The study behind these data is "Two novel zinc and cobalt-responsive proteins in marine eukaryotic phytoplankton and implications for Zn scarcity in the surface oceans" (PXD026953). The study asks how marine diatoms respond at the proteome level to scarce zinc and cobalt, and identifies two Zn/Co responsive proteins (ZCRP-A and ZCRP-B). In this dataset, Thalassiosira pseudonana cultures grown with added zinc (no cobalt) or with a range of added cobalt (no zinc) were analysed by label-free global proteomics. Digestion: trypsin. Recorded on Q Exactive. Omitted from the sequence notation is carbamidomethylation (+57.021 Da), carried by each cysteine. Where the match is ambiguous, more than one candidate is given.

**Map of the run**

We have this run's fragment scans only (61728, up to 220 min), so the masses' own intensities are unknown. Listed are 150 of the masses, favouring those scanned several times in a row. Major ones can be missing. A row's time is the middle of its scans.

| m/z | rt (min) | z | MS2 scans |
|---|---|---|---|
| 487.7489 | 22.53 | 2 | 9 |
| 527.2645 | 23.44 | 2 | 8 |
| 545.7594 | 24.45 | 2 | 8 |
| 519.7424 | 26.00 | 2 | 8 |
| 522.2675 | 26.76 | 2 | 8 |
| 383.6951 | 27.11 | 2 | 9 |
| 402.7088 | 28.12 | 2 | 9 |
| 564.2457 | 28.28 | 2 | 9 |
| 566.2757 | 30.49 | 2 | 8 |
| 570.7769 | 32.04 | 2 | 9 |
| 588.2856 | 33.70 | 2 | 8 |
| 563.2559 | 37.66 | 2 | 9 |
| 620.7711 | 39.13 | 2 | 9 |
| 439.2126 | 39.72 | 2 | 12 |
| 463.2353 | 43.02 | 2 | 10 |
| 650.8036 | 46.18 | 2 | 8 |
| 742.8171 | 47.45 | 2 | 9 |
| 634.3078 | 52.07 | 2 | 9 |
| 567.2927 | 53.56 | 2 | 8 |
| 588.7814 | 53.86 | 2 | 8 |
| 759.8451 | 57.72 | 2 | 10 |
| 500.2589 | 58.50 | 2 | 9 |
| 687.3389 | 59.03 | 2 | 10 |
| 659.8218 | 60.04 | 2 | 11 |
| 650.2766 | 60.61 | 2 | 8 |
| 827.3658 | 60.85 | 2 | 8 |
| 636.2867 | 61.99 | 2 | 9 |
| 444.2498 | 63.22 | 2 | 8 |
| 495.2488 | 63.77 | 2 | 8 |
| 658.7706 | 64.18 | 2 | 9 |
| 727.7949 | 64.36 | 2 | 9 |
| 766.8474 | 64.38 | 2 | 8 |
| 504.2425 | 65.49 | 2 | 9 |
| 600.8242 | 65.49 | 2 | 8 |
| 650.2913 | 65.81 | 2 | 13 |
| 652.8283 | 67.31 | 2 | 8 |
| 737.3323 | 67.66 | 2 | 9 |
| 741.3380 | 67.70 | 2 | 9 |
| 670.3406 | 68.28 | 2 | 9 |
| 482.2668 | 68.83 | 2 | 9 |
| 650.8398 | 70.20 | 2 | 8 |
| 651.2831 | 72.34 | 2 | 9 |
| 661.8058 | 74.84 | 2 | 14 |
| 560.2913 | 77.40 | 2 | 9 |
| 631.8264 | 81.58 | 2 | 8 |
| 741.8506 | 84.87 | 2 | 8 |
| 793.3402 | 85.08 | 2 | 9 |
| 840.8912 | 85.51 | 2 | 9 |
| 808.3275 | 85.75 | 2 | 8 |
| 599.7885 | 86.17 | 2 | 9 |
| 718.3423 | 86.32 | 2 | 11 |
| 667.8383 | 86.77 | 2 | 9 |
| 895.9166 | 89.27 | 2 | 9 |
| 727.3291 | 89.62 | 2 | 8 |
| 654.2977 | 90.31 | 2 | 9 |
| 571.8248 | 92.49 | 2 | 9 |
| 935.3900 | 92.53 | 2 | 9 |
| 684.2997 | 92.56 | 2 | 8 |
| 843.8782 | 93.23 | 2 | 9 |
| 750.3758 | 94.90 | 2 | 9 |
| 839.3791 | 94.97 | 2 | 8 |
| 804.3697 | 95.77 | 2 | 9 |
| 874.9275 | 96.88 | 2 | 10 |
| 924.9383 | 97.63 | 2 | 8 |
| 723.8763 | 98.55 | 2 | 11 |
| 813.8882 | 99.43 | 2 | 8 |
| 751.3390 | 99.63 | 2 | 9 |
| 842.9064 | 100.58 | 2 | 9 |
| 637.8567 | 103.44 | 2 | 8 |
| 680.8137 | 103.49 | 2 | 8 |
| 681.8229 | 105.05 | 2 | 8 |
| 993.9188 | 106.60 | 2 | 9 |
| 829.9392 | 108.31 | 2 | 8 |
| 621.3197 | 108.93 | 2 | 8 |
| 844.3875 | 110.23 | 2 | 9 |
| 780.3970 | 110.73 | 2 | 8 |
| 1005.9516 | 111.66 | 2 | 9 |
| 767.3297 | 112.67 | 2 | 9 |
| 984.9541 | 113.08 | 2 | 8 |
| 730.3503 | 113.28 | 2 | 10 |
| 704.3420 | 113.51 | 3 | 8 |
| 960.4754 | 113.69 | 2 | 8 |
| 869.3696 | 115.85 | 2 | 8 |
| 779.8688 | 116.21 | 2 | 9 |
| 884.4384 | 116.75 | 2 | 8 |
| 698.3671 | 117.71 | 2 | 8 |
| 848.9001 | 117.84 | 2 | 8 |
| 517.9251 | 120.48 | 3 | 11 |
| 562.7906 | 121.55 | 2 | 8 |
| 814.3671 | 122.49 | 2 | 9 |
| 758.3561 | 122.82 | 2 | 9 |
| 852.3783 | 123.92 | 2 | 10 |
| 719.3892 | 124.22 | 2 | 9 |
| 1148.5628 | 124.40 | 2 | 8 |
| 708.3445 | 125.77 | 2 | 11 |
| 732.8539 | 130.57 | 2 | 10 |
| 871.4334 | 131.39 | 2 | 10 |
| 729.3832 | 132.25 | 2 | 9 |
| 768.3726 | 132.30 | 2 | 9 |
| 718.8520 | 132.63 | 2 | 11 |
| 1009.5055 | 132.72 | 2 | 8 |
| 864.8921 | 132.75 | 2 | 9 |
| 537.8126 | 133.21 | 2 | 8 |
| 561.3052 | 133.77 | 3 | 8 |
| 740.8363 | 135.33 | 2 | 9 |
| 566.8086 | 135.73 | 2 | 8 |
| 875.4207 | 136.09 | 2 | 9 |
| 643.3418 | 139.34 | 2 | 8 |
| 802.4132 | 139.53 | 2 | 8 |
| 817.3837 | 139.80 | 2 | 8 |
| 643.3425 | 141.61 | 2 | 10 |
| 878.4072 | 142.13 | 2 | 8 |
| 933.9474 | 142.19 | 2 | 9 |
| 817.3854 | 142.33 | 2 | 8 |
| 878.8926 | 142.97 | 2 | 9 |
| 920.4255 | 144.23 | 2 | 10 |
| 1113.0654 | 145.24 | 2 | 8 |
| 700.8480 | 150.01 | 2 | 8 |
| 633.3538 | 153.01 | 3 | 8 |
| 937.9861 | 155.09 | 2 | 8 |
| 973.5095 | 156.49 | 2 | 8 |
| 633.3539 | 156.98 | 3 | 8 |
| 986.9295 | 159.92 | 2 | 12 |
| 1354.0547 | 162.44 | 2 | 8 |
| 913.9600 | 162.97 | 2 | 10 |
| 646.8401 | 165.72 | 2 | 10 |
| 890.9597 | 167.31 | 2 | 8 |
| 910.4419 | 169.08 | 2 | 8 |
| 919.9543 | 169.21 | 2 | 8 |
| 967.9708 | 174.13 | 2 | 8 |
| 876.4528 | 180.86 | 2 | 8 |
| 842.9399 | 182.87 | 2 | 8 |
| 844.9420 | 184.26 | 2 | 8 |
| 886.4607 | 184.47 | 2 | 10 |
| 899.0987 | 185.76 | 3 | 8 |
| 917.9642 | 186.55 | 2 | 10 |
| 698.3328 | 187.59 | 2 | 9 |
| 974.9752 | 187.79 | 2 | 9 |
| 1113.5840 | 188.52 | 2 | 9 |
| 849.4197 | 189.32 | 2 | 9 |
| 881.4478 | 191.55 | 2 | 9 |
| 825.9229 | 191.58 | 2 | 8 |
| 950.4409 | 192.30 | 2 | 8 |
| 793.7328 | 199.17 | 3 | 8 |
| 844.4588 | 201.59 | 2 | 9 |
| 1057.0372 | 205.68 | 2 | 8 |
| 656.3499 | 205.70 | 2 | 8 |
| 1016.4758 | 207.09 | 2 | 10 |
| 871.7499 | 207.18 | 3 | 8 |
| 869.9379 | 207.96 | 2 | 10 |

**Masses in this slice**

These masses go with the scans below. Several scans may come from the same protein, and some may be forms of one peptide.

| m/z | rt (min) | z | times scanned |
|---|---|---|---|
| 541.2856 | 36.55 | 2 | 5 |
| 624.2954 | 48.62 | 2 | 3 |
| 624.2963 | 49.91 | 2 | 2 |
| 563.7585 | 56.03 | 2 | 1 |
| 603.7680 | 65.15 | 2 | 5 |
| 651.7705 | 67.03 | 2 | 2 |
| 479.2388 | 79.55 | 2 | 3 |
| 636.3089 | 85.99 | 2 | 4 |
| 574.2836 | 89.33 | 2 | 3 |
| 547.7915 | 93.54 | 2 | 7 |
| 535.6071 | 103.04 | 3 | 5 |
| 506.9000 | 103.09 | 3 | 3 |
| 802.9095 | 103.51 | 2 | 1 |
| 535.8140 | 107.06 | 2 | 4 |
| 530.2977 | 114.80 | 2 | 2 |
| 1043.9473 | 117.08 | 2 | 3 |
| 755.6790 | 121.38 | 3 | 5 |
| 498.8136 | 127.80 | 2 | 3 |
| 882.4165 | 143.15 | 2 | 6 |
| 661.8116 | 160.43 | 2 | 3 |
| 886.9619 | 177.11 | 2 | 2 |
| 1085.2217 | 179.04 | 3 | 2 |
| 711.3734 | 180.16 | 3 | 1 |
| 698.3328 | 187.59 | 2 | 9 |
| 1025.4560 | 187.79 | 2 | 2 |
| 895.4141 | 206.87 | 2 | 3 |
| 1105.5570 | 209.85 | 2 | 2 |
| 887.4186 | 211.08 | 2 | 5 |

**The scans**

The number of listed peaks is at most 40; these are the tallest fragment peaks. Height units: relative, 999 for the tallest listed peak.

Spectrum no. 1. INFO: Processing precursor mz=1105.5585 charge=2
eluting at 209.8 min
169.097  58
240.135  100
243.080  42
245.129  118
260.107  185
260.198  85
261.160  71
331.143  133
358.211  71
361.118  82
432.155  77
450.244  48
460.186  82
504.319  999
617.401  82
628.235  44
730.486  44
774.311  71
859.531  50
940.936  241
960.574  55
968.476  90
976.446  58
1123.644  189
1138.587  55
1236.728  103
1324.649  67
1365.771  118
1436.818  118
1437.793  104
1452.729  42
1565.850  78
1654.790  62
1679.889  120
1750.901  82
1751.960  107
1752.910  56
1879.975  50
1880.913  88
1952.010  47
Matches:
  VCAEANEAEIYTELIPFLK	0.99
Fragment ions: 504.319 is y4, 1123.644 is y9, 260.107 is b2, 331.143 is b3, 1679.889 is y14, 245.129 is internal-PF, 1365.771 is y11, 1436.818 is y12, 1236.728 is y10, 260.198 is y2, 460.186 is b4, 361.118 is internal-CAE, 617.401 is y5, 1565.850 is y13, 432.155 is internal-CAEA, 358.211 is internal-IPF, 774.311 is b7, 261.160 is internal-FL, 960.574 is y8, 859.531 is y7, 1879.975 is y16, 730.486 is y6, 628.235 is b6-NH3

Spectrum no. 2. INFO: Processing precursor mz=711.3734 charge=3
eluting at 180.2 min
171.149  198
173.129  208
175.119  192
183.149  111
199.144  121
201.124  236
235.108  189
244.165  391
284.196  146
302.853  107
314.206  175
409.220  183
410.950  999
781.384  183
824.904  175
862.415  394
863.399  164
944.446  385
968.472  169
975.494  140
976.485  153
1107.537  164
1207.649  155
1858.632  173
Matches: no reliable match

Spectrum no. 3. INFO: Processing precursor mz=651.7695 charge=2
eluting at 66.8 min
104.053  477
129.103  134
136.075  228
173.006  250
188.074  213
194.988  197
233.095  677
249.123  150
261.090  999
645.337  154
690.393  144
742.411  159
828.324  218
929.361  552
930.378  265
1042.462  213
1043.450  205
Matches:
  MEITCDNEYK	0.90
Fragment ions: 261.090 is b2, 233.095 is a2, 929.361 is y7, 104.053 is imm. M, 136.075 is imm. Y, 828.324 is y6, 1042.462 is y8, 129.103 is y1-H2O

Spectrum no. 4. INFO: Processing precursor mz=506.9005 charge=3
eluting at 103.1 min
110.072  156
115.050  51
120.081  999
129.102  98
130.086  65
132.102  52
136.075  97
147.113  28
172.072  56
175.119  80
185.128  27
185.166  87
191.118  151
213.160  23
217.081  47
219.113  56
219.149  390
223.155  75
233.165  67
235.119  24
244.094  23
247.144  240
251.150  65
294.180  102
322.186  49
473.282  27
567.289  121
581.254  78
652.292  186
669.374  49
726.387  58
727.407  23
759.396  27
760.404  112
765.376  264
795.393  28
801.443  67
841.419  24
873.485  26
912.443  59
Matches:
  FADENFDLPHEGK	0.90
Fragment ions: 120.081 is imm. F, 110.072 is imm. H, 191.118 is a2, 567.289 is y5, 129.102 is y1-H2O, 130.086 is y1-NH3, 219.113 is b2, 147.113 is y1, 795.393 is y7

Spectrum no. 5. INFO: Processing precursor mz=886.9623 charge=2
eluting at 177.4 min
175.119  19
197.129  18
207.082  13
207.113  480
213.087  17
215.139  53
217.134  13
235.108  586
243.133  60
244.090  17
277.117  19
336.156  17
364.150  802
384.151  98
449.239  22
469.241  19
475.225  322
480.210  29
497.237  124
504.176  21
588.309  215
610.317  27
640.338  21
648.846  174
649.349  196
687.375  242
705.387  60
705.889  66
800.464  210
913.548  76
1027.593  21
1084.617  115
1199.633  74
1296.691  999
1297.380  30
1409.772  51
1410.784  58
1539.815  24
Matches:
  SFELPDGNIIVIGNER	0.99
Fragment ions: 1296.691 is y12, 364.150 is b3, 235.108 is b2, 207.113 is a2, 475.225 is y4, 687.375 is y6, 588.309 is y5, 800.464 is y7, 649.349 is y12++ M+1, 648.846 is y12++, 497.237 is internal-PDGNI, 1084.617 is y10, 384.151 is internal-PDGN, 913.548 is y8, 1199.633 is y11, 705.889 is y13++ M+1, 243.133 is internal-EL, 705.387 is y13++, 1410.784 is y13 M+1, 215.139 is internal-EL-CO, 1409.772 is y13, 610.317 is internal-PDGNII, 1027.593 is y9, 640.338 is y12-NH3++, 175.119 is y1, 277.117 is internal-FE, 244.090 is internal-NE, 336.156 is a3, 213.087 is internal-PD

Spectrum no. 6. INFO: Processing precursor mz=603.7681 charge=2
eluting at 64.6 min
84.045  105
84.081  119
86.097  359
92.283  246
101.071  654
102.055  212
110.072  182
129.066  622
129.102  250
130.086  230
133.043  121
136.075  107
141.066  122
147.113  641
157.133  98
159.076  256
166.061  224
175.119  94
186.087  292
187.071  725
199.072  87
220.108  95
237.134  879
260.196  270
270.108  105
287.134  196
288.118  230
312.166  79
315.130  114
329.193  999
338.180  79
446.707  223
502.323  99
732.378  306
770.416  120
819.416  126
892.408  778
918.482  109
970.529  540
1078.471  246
Matches:
  GAGECDDELIK	0.99
Fragment ions: 892.408 is y7, 187.071 is internal-GE, 101.071 is a2, 147.113 is y1, 129.066 is b2, 86.097 is imm. L/I, 732.378 is y6, 186.087 is b3, 260.196 is y2, 159.076 is internal-GE-CO, 129.102 is y1-H2O, 1078.471 is y9, 130.086 is y1-NH3, 446.707 is y7++, 102.055 is imm. E, 287.134 is a4, 133.043 is imm. C(cam), 84.081 is imm. K-NH3, 315.130 is b4, 84.045 is imm. E-H2O, 502.323 is y4

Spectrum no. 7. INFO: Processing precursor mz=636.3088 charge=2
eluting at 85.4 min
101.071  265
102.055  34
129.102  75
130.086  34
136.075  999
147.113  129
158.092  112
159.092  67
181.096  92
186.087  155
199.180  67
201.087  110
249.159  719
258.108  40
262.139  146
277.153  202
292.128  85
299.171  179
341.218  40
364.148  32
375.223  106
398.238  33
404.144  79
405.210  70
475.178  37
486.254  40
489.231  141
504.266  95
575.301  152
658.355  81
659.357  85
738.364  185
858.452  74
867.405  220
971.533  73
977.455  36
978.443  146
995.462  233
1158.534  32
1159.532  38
Matches:
  LYQEYAEIDK	0.99
Fragment ions: 136.075 is imm. Y, 249.159 is a2, 101.071 is imm. Q, 995.462 is y8, 867.405 is y7, 277.153 is b2, 738.364 is y6, 575.301 is y5, 262.139 is y2, 978.443 is y8-NH3, 489.231 is y8-H2O++, 147.113 is y1, 201.087 is internal-AE, 375.223 is y3, 504.266 is y4, 292.128 is internal-YQ, 129.102 is y1-H2O, 405.210 is b3, 258.108 is internal-QE, 486.254 is y4-H2O, 1159.532 is y9 M+1, 977.455 is y8-H2O, 102.055 is imm. E, 130.086 is y1-NH3, 1158.534 is y9, 364.148 is internal-EYA
Probable second peptide in the scan: NAIIAQPYGPPK [z=2] - 186.087 is b2, 299.171 is b3, 341.218 is y3, 398.238 is y4, 658.355 is y6

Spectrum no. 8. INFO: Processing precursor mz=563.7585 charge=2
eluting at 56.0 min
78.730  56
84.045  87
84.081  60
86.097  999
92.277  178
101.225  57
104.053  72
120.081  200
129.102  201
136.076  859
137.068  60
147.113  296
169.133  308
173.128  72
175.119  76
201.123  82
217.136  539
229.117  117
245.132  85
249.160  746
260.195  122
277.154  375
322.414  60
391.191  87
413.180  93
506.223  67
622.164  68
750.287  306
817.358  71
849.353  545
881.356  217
Matches: not identified

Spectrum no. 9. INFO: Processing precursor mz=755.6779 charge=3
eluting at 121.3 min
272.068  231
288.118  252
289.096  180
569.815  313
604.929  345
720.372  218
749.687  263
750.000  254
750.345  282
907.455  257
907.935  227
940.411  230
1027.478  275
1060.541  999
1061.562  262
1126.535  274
Matches:
  QCYGTSEIEHPGSLMVATER	0.60
Fragment ions: 1060.541 is y10, 749.687 is precursor-H2O+++, 907.455 is y17++, 750.000 is precursor-NH3+++, 272.068 is b2-NH3, 720.372 is y13++, 289.096 is b2

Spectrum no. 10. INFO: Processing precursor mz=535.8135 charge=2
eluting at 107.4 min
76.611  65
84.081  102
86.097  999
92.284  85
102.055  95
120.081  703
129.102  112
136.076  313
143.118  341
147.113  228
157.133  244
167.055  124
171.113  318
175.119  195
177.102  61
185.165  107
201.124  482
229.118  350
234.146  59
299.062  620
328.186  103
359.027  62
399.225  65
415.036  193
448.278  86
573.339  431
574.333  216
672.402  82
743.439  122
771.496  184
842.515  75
Matches:
  DIVAVPTSIR	0.90
Fragment ions: 86.097 is imm. L/I, 201.124 is a2, 573.339 is y5, 229.118 is b2, 143.118 is internal-VA-CO, 171.113 is internal-VA, 175.119 is y1, 743.439 is y7, 328.186 is b3, 672.402 is y6, 842.515 is y8, 399.225 is b4

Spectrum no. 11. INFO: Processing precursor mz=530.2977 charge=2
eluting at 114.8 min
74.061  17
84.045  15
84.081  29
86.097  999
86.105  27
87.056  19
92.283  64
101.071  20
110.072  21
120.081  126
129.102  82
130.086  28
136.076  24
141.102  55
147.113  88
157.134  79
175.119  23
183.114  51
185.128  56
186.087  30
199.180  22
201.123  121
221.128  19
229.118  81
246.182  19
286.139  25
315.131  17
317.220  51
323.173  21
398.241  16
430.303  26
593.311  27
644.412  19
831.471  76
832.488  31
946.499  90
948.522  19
Matches:
  IDGMNVLAVK	0.99
Fragment ions: 86.097 is imm. L/I, 201.123 is a2, 946.499 is y9, 147.113 is y1, 129.102 is y1-H2O, 229.118 is b2, 157.134 is internal-LA-CO, 831.471 is y8, 185.128 is internal-LA, 317.220 is y3, 84.081 is imm. K-NH3, 130.086 is y1-NH3, 430.303 is y4, 286.139 is b3, 87.056 is imm. N, 246.182 is y2, 398.241 is internal-NVLA

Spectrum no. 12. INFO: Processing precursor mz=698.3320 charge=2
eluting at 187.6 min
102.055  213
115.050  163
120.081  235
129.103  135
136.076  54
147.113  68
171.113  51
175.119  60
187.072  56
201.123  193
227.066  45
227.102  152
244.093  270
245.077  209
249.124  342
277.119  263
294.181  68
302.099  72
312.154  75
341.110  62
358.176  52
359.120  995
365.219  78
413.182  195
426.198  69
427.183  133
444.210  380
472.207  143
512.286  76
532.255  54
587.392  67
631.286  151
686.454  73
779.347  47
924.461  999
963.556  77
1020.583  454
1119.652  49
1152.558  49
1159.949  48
Matches:
  GGEDIPEWFAFK	0.99
Fragment ions: 924.461 is y7, 359.120 is b4, 444.210 is a5, 244.093 is b3, 120.081 is imm. F, 102.055 is imm. E, 245.077 is internal-ED, 413.182 is internal-PEW, 115.050 is b2, 227.102 is internal-PE, 631.286 is internal-PEWFA, 472.207 is b5, 129.103 is y1-H2O, 365.219 is y3, 512.286 is y4, 302.099 is internal-GED, 294.181 is y2, 147.113 is y1, 341.110 is b4-H2O, 187.072 is internal-GE, 1152.558 is y9, 227.066 is internal-ED-H2O

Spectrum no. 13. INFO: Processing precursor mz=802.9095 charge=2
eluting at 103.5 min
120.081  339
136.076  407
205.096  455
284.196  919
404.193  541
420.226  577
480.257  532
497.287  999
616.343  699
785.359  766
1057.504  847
Matches:
  GFANQVDEKPVWSK	0.60
Fragment ions: 616.343 is y5, 420.226 is y3, 205.096 is b2, 120.081 is imm. F

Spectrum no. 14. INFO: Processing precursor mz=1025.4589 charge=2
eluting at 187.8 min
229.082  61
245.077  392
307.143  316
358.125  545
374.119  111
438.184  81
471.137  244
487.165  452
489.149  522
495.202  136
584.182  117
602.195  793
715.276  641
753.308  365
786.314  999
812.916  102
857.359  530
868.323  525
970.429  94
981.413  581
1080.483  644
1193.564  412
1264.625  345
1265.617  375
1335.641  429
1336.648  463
Matches:
  [Acetyl]-ADEEDIAALVIDNGSGMCK	0.99
Fragment ions: 786.314 is b7, 602.195 is b5, 1080.483 is y10, 715.276 is b6, 981.413 is y9, 358.125 is b3, 857.359 is b8, 868.323 is y8, 489.149 is internal-DEED, 1336.648 is y13 M+1, 487.165 is b4, 1335.641 is y13, 1193.564 is y11, 245.077 is internal-DE, 753.308 is y7, 307.143 is y2, 495.202 is y4, 584.182 is b5-H2O, 374.119 is internal-DEE, 970.429 is b9, 438.184 is y3, 229.082 is b2

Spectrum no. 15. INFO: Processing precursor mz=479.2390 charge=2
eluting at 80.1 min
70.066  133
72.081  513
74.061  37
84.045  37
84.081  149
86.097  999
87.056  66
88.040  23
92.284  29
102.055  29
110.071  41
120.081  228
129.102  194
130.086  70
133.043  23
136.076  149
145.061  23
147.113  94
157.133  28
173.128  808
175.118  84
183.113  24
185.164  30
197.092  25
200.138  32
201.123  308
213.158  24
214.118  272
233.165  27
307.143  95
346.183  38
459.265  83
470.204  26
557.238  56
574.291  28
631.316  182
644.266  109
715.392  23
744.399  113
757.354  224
Matches:
  SILSSYCK	0.99
Fragment ions: 86.097 is imm. L/I, 173.128 is a2, 201.123 is b2, 757.354 is y6, 129.102 is y1-H2O, 136.076 is imm. Y, 84.081 is imm. K-NH3, 644.266 is y5, 307.143 is y2, 147.113 is y1, 130.086 is y1-NH3, 557.238 is y4, 470.204 is y3, 183.113 is b2-H2O, 133.043 is imm. C(cam)

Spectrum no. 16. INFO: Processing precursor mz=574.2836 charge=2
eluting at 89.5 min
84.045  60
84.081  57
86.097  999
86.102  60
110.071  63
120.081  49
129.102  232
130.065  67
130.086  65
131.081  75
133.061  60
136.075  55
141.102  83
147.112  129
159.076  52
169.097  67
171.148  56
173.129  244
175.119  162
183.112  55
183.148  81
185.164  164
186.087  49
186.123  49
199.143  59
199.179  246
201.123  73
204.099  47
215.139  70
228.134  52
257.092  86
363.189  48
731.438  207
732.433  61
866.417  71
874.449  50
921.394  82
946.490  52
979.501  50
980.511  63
Matches: unassigned

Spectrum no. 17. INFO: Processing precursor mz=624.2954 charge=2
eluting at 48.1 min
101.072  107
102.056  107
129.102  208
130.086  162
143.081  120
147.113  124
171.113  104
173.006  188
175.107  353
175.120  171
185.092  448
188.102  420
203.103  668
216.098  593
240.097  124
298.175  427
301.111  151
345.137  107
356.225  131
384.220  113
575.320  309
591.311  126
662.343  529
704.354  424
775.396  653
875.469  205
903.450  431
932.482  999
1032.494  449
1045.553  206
Matches:
  NTEQAESLAER	0.99
Fragment ions: 775.396 is y7, 216.098 is b2, 1032.494 is y9, 903.450 is y8, 704.354 is y6, 188.102 is a2, 575.320 is y5, 175.120 is y1, 345.137 is b3, 101.072 is imm. Q, 102.056 is imm. E

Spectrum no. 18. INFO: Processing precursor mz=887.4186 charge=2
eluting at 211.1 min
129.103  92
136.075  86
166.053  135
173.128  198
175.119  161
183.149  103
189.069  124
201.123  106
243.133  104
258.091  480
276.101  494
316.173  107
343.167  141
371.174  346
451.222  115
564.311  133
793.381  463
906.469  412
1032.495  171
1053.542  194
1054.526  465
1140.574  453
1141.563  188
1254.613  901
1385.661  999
Matches:
  GMSIMNSFINDIFER	0.99
Fragment ions: 1385.661 is y11, 1254.613 is y10, 276.101 is b3, 258.091 is b3-H2O, 793.381 is y6, 1140.574 is y9, 906.469 is y7, 371.174 is b4-H2O, 173.128 is internal-SI-CO, 1053.542 is y8, 175.119 is y1, 564.311 is y4, 189.069 is b2, 451.222 is y3, 201.123 is internal-SI

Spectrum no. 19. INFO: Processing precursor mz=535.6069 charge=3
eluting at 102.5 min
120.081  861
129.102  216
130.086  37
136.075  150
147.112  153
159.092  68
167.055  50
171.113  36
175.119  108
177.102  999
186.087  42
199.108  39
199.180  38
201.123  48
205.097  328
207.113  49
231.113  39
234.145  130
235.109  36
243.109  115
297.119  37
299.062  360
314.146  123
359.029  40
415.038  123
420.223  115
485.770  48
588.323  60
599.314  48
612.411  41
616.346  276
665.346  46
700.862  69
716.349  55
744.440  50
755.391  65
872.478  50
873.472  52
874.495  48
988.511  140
Matches:
  GFANQVDEKPVWSK	0.99
Fragment ions: 177.102 is a2, 120.081 is imm. F, 205.097 is b2, 616.346 is y5, 129.102 is y1-H2O, 147.112 is y1, 988.511 is y8, 234.145 is y2, 314.146 is internal-ANQ, 420.223 is y3, 243.109 is internal-NQ, 700.862 is y12++, 159.092 is imm. W, 744.440 is y6, 599.314 is y5-NH3, 665.346 is y11++, 186.087 is internal-AN, 130.086 is y1-NH3

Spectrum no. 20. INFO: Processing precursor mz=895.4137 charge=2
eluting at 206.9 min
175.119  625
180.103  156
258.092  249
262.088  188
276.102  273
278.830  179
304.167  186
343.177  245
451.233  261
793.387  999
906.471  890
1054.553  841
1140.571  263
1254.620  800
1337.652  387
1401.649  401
Relative to scan 18, this peptide measures about 15.99 Da heavier. Recurring here: that scan's b3, y1, y3, y6, y7, y9 and y10. Moved by the same mass: scan 18's y11 to 1401.649.
Matches:
  GMSIM[Oxidation]NSFINDIFER	0.99
Fragment ions: 793.387 is y6, 906.471 is y7, 1254.620 is y10, 175.119 is y1, 1401.649 is y11, 1337.652 is y11-CH4SO, 276.102 is b3, 1140.571 is y9, 451.233 is y3, 258.092 is b3-H2O, 262.088 is internal-M[Oxidation]N, 304.167 is y2

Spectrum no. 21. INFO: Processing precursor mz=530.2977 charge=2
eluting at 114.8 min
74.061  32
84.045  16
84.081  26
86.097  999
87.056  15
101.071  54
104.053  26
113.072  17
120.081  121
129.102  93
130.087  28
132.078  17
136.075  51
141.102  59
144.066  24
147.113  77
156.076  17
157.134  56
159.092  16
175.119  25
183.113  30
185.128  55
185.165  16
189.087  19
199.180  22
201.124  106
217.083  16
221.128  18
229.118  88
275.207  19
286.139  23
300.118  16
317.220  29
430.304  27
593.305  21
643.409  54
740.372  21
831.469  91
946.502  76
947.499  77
Same precursor as scan 11 and at about the same time. The peaks in common include scan 11's b2, b3, y1, y3, y4, y8 and y9.
Matches:
  IDGMNVLAVK	0.99
Fragment ions: 86.097 is imm. L/I, 201.124 is a2, 129.102 is y1-H2O, 831.469 is y8, 229.118 is b2, 947.499 is y9 M+1, 147.113 is y1, 946.502 is y9, 157.134 is internal-LA-CO, 185.128 is internal-LA, 643.409 is y6, 317.220 is y3, 130.087 is y1-NH3, 430.304 is y4, 84.081 is imm. K-NH3, 104.053 is imm. M, 286.139 is b3, 87.056 is imm. N

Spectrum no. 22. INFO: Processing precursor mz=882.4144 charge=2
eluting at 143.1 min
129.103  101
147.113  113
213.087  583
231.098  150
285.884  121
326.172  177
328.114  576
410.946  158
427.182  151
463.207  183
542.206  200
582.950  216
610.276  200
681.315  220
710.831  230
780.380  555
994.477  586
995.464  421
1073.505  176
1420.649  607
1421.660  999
Matches:
  ETLPDDVDVVAFQCR	0.99
Fragment ions: 1421.660 is y12 M+1, 1420.649 is y12, 994.477 is y8, 213.087 is b2-H2O, 328.114 is internal-PDD, 780.380 is y6, 710.831 is y12++, 681.315 is y5, 542.206 is internal-PDDVD, 610.276 is y4, 463.207 is y3, 326.172 is b3-H2O, 427.182 is internal-PDDV, 231.098 is b2

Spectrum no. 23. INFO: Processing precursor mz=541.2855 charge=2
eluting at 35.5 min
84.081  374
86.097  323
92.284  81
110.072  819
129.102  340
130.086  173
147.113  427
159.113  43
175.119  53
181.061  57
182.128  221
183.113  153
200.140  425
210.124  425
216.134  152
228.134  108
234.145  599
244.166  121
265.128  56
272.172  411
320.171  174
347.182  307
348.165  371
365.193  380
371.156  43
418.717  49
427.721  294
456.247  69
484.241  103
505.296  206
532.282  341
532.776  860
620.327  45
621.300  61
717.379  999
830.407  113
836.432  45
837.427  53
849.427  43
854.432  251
Matches:
  QVHPDTGISK	0.99
Fragment ions: 717.379 is y7, 532.776 is precursor-NH3++, 110.072 is imm. H, 234.145 is y2, 147.113 is y1, 200.140 is a2, 210.124 is b2-H2O, 365.193 is b3, 84.081 is imm. K-NH3, 348.165 is b3-NH3, 532.282 is precursor-H2O++, 129.102 is y1-H2O, 86.097 is imm. L/I, 347.182 is b3-H2O, 427.721 is y8++, 854.432 is y8, 505.296 is y5, 130.086 is y1-NH3, 216.134 is y2-H2O, 830.407 is b8-H2O, 228.134 is b2, 484.241 is internal-PDTGI, 418.717 is y8-H2O++, 836.432 is y8-H2O, 620.327 is y6, 371.156 is internal-PDTG

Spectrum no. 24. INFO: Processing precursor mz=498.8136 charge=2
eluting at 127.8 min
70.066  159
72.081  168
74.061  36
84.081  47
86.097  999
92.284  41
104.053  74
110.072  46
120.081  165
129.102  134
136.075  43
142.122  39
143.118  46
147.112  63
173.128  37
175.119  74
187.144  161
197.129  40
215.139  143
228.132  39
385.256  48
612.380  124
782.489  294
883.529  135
Matches:
  ITGLNLPIR	0.99
Fragment ions: 86.097 is imm. L/I, 782.489 is y7, 187.144 is a2, 70.066 is imm. P, 215.139 is b2, 883.529 is y8, 612.380 is b6, 175.119 is y1, 385.256 is y3, 197.129 is b2-H2O, 74.061 is imm. T

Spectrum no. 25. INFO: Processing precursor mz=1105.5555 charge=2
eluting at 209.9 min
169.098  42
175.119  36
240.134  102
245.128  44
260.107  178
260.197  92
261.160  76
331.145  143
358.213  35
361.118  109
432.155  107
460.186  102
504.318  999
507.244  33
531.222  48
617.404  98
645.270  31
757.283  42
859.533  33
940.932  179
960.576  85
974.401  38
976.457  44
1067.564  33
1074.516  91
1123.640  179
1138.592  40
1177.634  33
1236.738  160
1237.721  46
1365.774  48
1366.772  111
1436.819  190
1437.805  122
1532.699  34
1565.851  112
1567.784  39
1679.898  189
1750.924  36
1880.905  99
Same precursor as scan 1 and at about the same time. Shared peaks include that scan's y7, y8, y9, y10, y11, y12, y13 and y14.
Matches:
  VCAEANEAEIYTELIPFLK	0.99
Fragment ions: 504.318 is y4, 1436.819 is y12, 1679.898 is y14, 1123.640 is y9, 260.107 is b2, 1236.738 is y10, 331.145 is b3, 1565.851 is y13, 361.118 is internal-CAE, 432.155 is internal-CAEA, 460.186 is b4, 617.404 is y5, 260.197 is y2, 960.576 is y8, 261.160 is internal-FL, 531.222 is b5, 1365.774 is y11, 245.128 is internal-PF, 757.283 is b7-NH3, 974.401 is b9, 1750.924 is y15, 358.213 is internal-IPF, 859.533 is y7, 507.244 is internal-EIYT, 645.270 is b6

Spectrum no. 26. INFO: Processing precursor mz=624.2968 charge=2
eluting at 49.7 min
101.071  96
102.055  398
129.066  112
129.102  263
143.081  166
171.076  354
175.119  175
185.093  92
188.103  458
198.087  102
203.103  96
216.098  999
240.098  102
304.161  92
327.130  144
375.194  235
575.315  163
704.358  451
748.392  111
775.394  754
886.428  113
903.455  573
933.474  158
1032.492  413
The same precursor as scan 17, but 2 min later. Shared peaks include scan 17's b2, y1, y5, y6, y7, y8 and y9.
Matches:
  NTEQAESLAER	0.99
Fragment ions: 216.098 is b2, 775.394 is y7, 903.455 is y8, 188.103 is a2, 704.358 is y6, 1032.492 is y9, 102.055 is imm. E, 375.194 is y3, 175.119 is y1, 575.315 is y5, 327.130 is b3-H2O, 886.428 is y8-NH3, 198.087 is b2-H2O, 101.071 is imm. Q, 304.161 is y2

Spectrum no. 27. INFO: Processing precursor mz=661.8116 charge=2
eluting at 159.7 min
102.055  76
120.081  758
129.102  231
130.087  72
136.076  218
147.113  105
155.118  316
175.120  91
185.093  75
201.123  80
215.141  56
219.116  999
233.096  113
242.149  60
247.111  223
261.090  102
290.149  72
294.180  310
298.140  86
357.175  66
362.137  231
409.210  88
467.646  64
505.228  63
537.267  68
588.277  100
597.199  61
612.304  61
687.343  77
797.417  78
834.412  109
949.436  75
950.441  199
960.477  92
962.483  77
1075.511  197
Matches:
  M[Oxidation]VDYFLQDFK isolated at M+1	0.90
Fragment ions: 219.116 is a2, 120.081 is imm. F, 294.180 is y2, 362.137 is b3, 129.102 is y1-H2O, 247.111 is b2, 136.076 is imm. Y, 1075.511 is y8, 147.113 is y1, 960.477 is y7, 409.210 is y3, 298.140 is b3-CH4SO, 797.417 is y6, 130.087 is y1-NH3, 537.267 is y4, 357.175 is internal-LQD, 242.149 is internal-LQ

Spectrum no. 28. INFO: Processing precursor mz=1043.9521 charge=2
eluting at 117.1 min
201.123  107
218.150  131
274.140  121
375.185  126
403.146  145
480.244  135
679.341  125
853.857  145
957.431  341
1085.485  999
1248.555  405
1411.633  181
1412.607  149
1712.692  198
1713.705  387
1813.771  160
Matches:
  SSVTGEDYYGAYDAQDFAK	0.99
Fragment ions: 1085.485 is y10, 1248.555 is y11, 1713.705 is y15 M+1, 957.431 is y8, 1712.692 is y15, 1411.633 is y12, 1813.771 is y16, 403.146 is internal-TGED, 480.244 is y4, 218.150 is y2, 375.185 is b4, 679.341 is y6, 274.140 is b3, 201.123 is y2-NH3

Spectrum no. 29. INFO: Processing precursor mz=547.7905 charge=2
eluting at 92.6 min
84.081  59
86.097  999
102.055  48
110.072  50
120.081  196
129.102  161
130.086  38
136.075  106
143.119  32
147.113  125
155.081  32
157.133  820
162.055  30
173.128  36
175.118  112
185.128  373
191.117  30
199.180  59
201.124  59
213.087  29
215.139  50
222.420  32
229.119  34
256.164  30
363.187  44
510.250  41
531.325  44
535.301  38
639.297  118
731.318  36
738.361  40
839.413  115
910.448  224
Matches:
  AIATVEFTDK	0.99
Fragment ions: 86.097 is imm. L/I, 157.133 is a2, 185.128 is b2, 910.448 is y8, 120.081 is imm. F, 129.102 is y1-H2O, 147.113 is y1, 639.297 is y5, 839.413 is y7, 84.081 is imm. K-NH3, 201.124 is internal-TV, 102.055 is imm. E, 363.187 is y3, 510.250 is y4, 738.361 is y6, 130.086 is y1-NH3, 173.128 is internal-TV-CO, 229.119 is internal-VE, 256.164 is b3

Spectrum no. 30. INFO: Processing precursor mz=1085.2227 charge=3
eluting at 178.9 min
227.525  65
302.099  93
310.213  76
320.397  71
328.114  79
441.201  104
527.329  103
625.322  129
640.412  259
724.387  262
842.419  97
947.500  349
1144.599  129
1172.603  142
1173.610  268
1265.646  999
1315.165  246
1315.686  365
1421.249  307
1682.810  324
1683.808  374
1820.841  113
Matches:
  ALDDPLVGEGGVVLVHPTCGPTQADDIPGVVR	0.60
Fragment ions: 1265.646 is y25++, 1683.808 is y16 M+1, 1682.810 is y16, 724.387 is b7, 640.412 is y6, 1315.165 is y26++, 1172.603 is y23++, 625.322 is b6, 441.201 is internal-LDDP, 527.329 is y5, 302.099 is internal-ADD, 328.114 is internal-DDP, 310.213 is internal-PLV

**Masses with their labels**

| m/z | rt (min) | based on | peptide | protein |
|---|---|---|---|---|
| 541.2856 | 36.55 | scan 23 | QVHPDTGISK | Histone H2B (B8BX20) |
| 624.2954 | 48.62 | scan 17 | NTEQAESLAER | Synaptobrevin (B8C8V5) |
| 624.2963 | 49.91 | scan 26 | NTEQAESLAER | Synaptobrevin (B8C8V5) |
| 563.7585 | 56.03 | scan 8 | unlabelled | - |
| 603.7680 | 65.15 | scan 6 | GAGECDDELIK | CHC |
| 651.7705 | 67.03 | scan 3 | MEITCDNEYK | PDHA1 |
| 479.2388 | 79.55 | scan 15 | SILSSYCK | Synaptobrevin (B8C8V5) |
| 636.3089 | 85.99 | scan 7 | LYQEYAEIDK | Photosystem II Psb27 protein (B8BX97) |
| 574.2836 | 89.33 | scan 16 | unlabelled | - |
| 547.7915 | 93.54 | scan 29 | AIATVEFTDK | sulfate adenylyltransferase (B8BQL7) |
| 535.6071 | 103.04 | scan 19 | GFANQVDEKPVWSK | CHC |
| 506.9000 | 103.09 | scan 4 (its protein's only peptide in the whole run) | FADENFDLPHEGK | PPI1 (rests on one peptide) |
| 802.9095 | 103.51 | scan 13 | GFANQVDEKPVWSK (uncertain) | CHC, if the peptide is right |
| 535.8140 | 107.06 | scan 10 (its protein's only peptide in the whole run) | DIVAVPTSIR | RPI2 (rests on one peptide) |
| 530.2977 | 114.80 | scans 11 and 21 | IDGMNVLAVK | PDHA1 |
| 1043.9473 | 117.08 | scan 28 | SSVTGEDYYGAYDAQDFAK | sulfate adenylyltransferase (B8BQL7) |
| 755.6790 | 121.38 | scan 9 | QCYGTSEIEHPGSLMVATER (uncertain) | sulfate adenylyltransferase (B8BQL7), if the peptide is right |
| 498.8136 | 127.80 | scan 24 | ITGLNLPIR | sulfate adenylyltransferase (B8BQL7) |
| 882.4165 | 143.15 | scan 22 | ETLPDDVDVVAFQCR | sulfate adenylyltransferase (B8BQL7) |
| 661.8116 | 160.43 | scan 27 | M[Oxidation]VDYFLQDFK isolated at M+1 | hsp70 |
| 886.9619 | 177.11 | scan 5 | SFELPDGNIIVIGNER | ACT1 |
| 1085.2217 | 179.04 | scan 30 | ALDDPLVGEGGVVLVHPTCGPTQADDIPGVVR (uncertain) | sulfate adenylyltransferase (B8BQL7), if the peptide is right |
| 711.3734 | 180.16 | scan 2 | unlabelled | - |
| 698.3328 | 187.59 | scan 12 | GGEDIPEWFAFK | sulfate adenylyltransferase (B8BQL7) |
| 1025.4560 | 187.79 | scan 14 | [Acetyl]-ADEEDIAALVIDNGSGMCK | ACT1 |
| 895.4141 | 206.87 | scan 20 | GMSIM[Oxidation]NSFINDIFER | Histone H2B (B8BX20) |
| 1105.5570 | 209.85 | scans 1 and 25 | VCAEANEAEIYTELIPFLK | CHC |
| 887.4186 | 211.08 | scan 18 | GMSIMNSFINDIFER | Histone H2B (B8BX20) |

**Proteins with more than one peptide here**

- Scans 1, 6, 19 and 25: 3 peptides of Clathrin heavy chain (CHC, B8C8U9, Thalassiosira pseudonana). These scans cover residues 925-935, 1115-1128 and 1158-1176 of its 1718 residues. Scan 13 may belong here too.
- Scans 3, 11 and 21: 2 peptides of pyruvate dehydrogenase (acetyl-transferring) (PDHA1, B8BVN4, Thalassiosira pseudonana). These scans cover residues 47-56 and 233-242 of its 375 residues.
- Scans 5 and 14: 2 peptides of Actin-like protein (ACT1, B8CFV4, Thalassiosira pseudonana). These scans cover residues 2-20 and 241-256 of its 377 residues.
- Scans 12, 22, 24, 28 and 29: 5 peptides of sulfate adenylyltransferase (THAPSDRAFT_1326, B8BQL7, Thalassiosira pseudonana). These scans cover residues 133-142, 181-189, 201-215, 319-337 and 388-399 of its 409 residues. Scans 9 and 30 may belong here too.
- Scans 15, 17 and 26: 2 peptides of Synaptobrevin (THAPSDRAFT_263742, B8C8V5, Thalassiosira pseudonana). These scans cover residues 40-47 and 82-92 of its 159 residues.
- Scans 18, 20 and 23: 2 peptides of Histone H2B (THAPSDRAFT_27352, B8BX20, Thalassiosira pseudonana). These scans cover residues 43-52 and 54-68 of its 120 residues.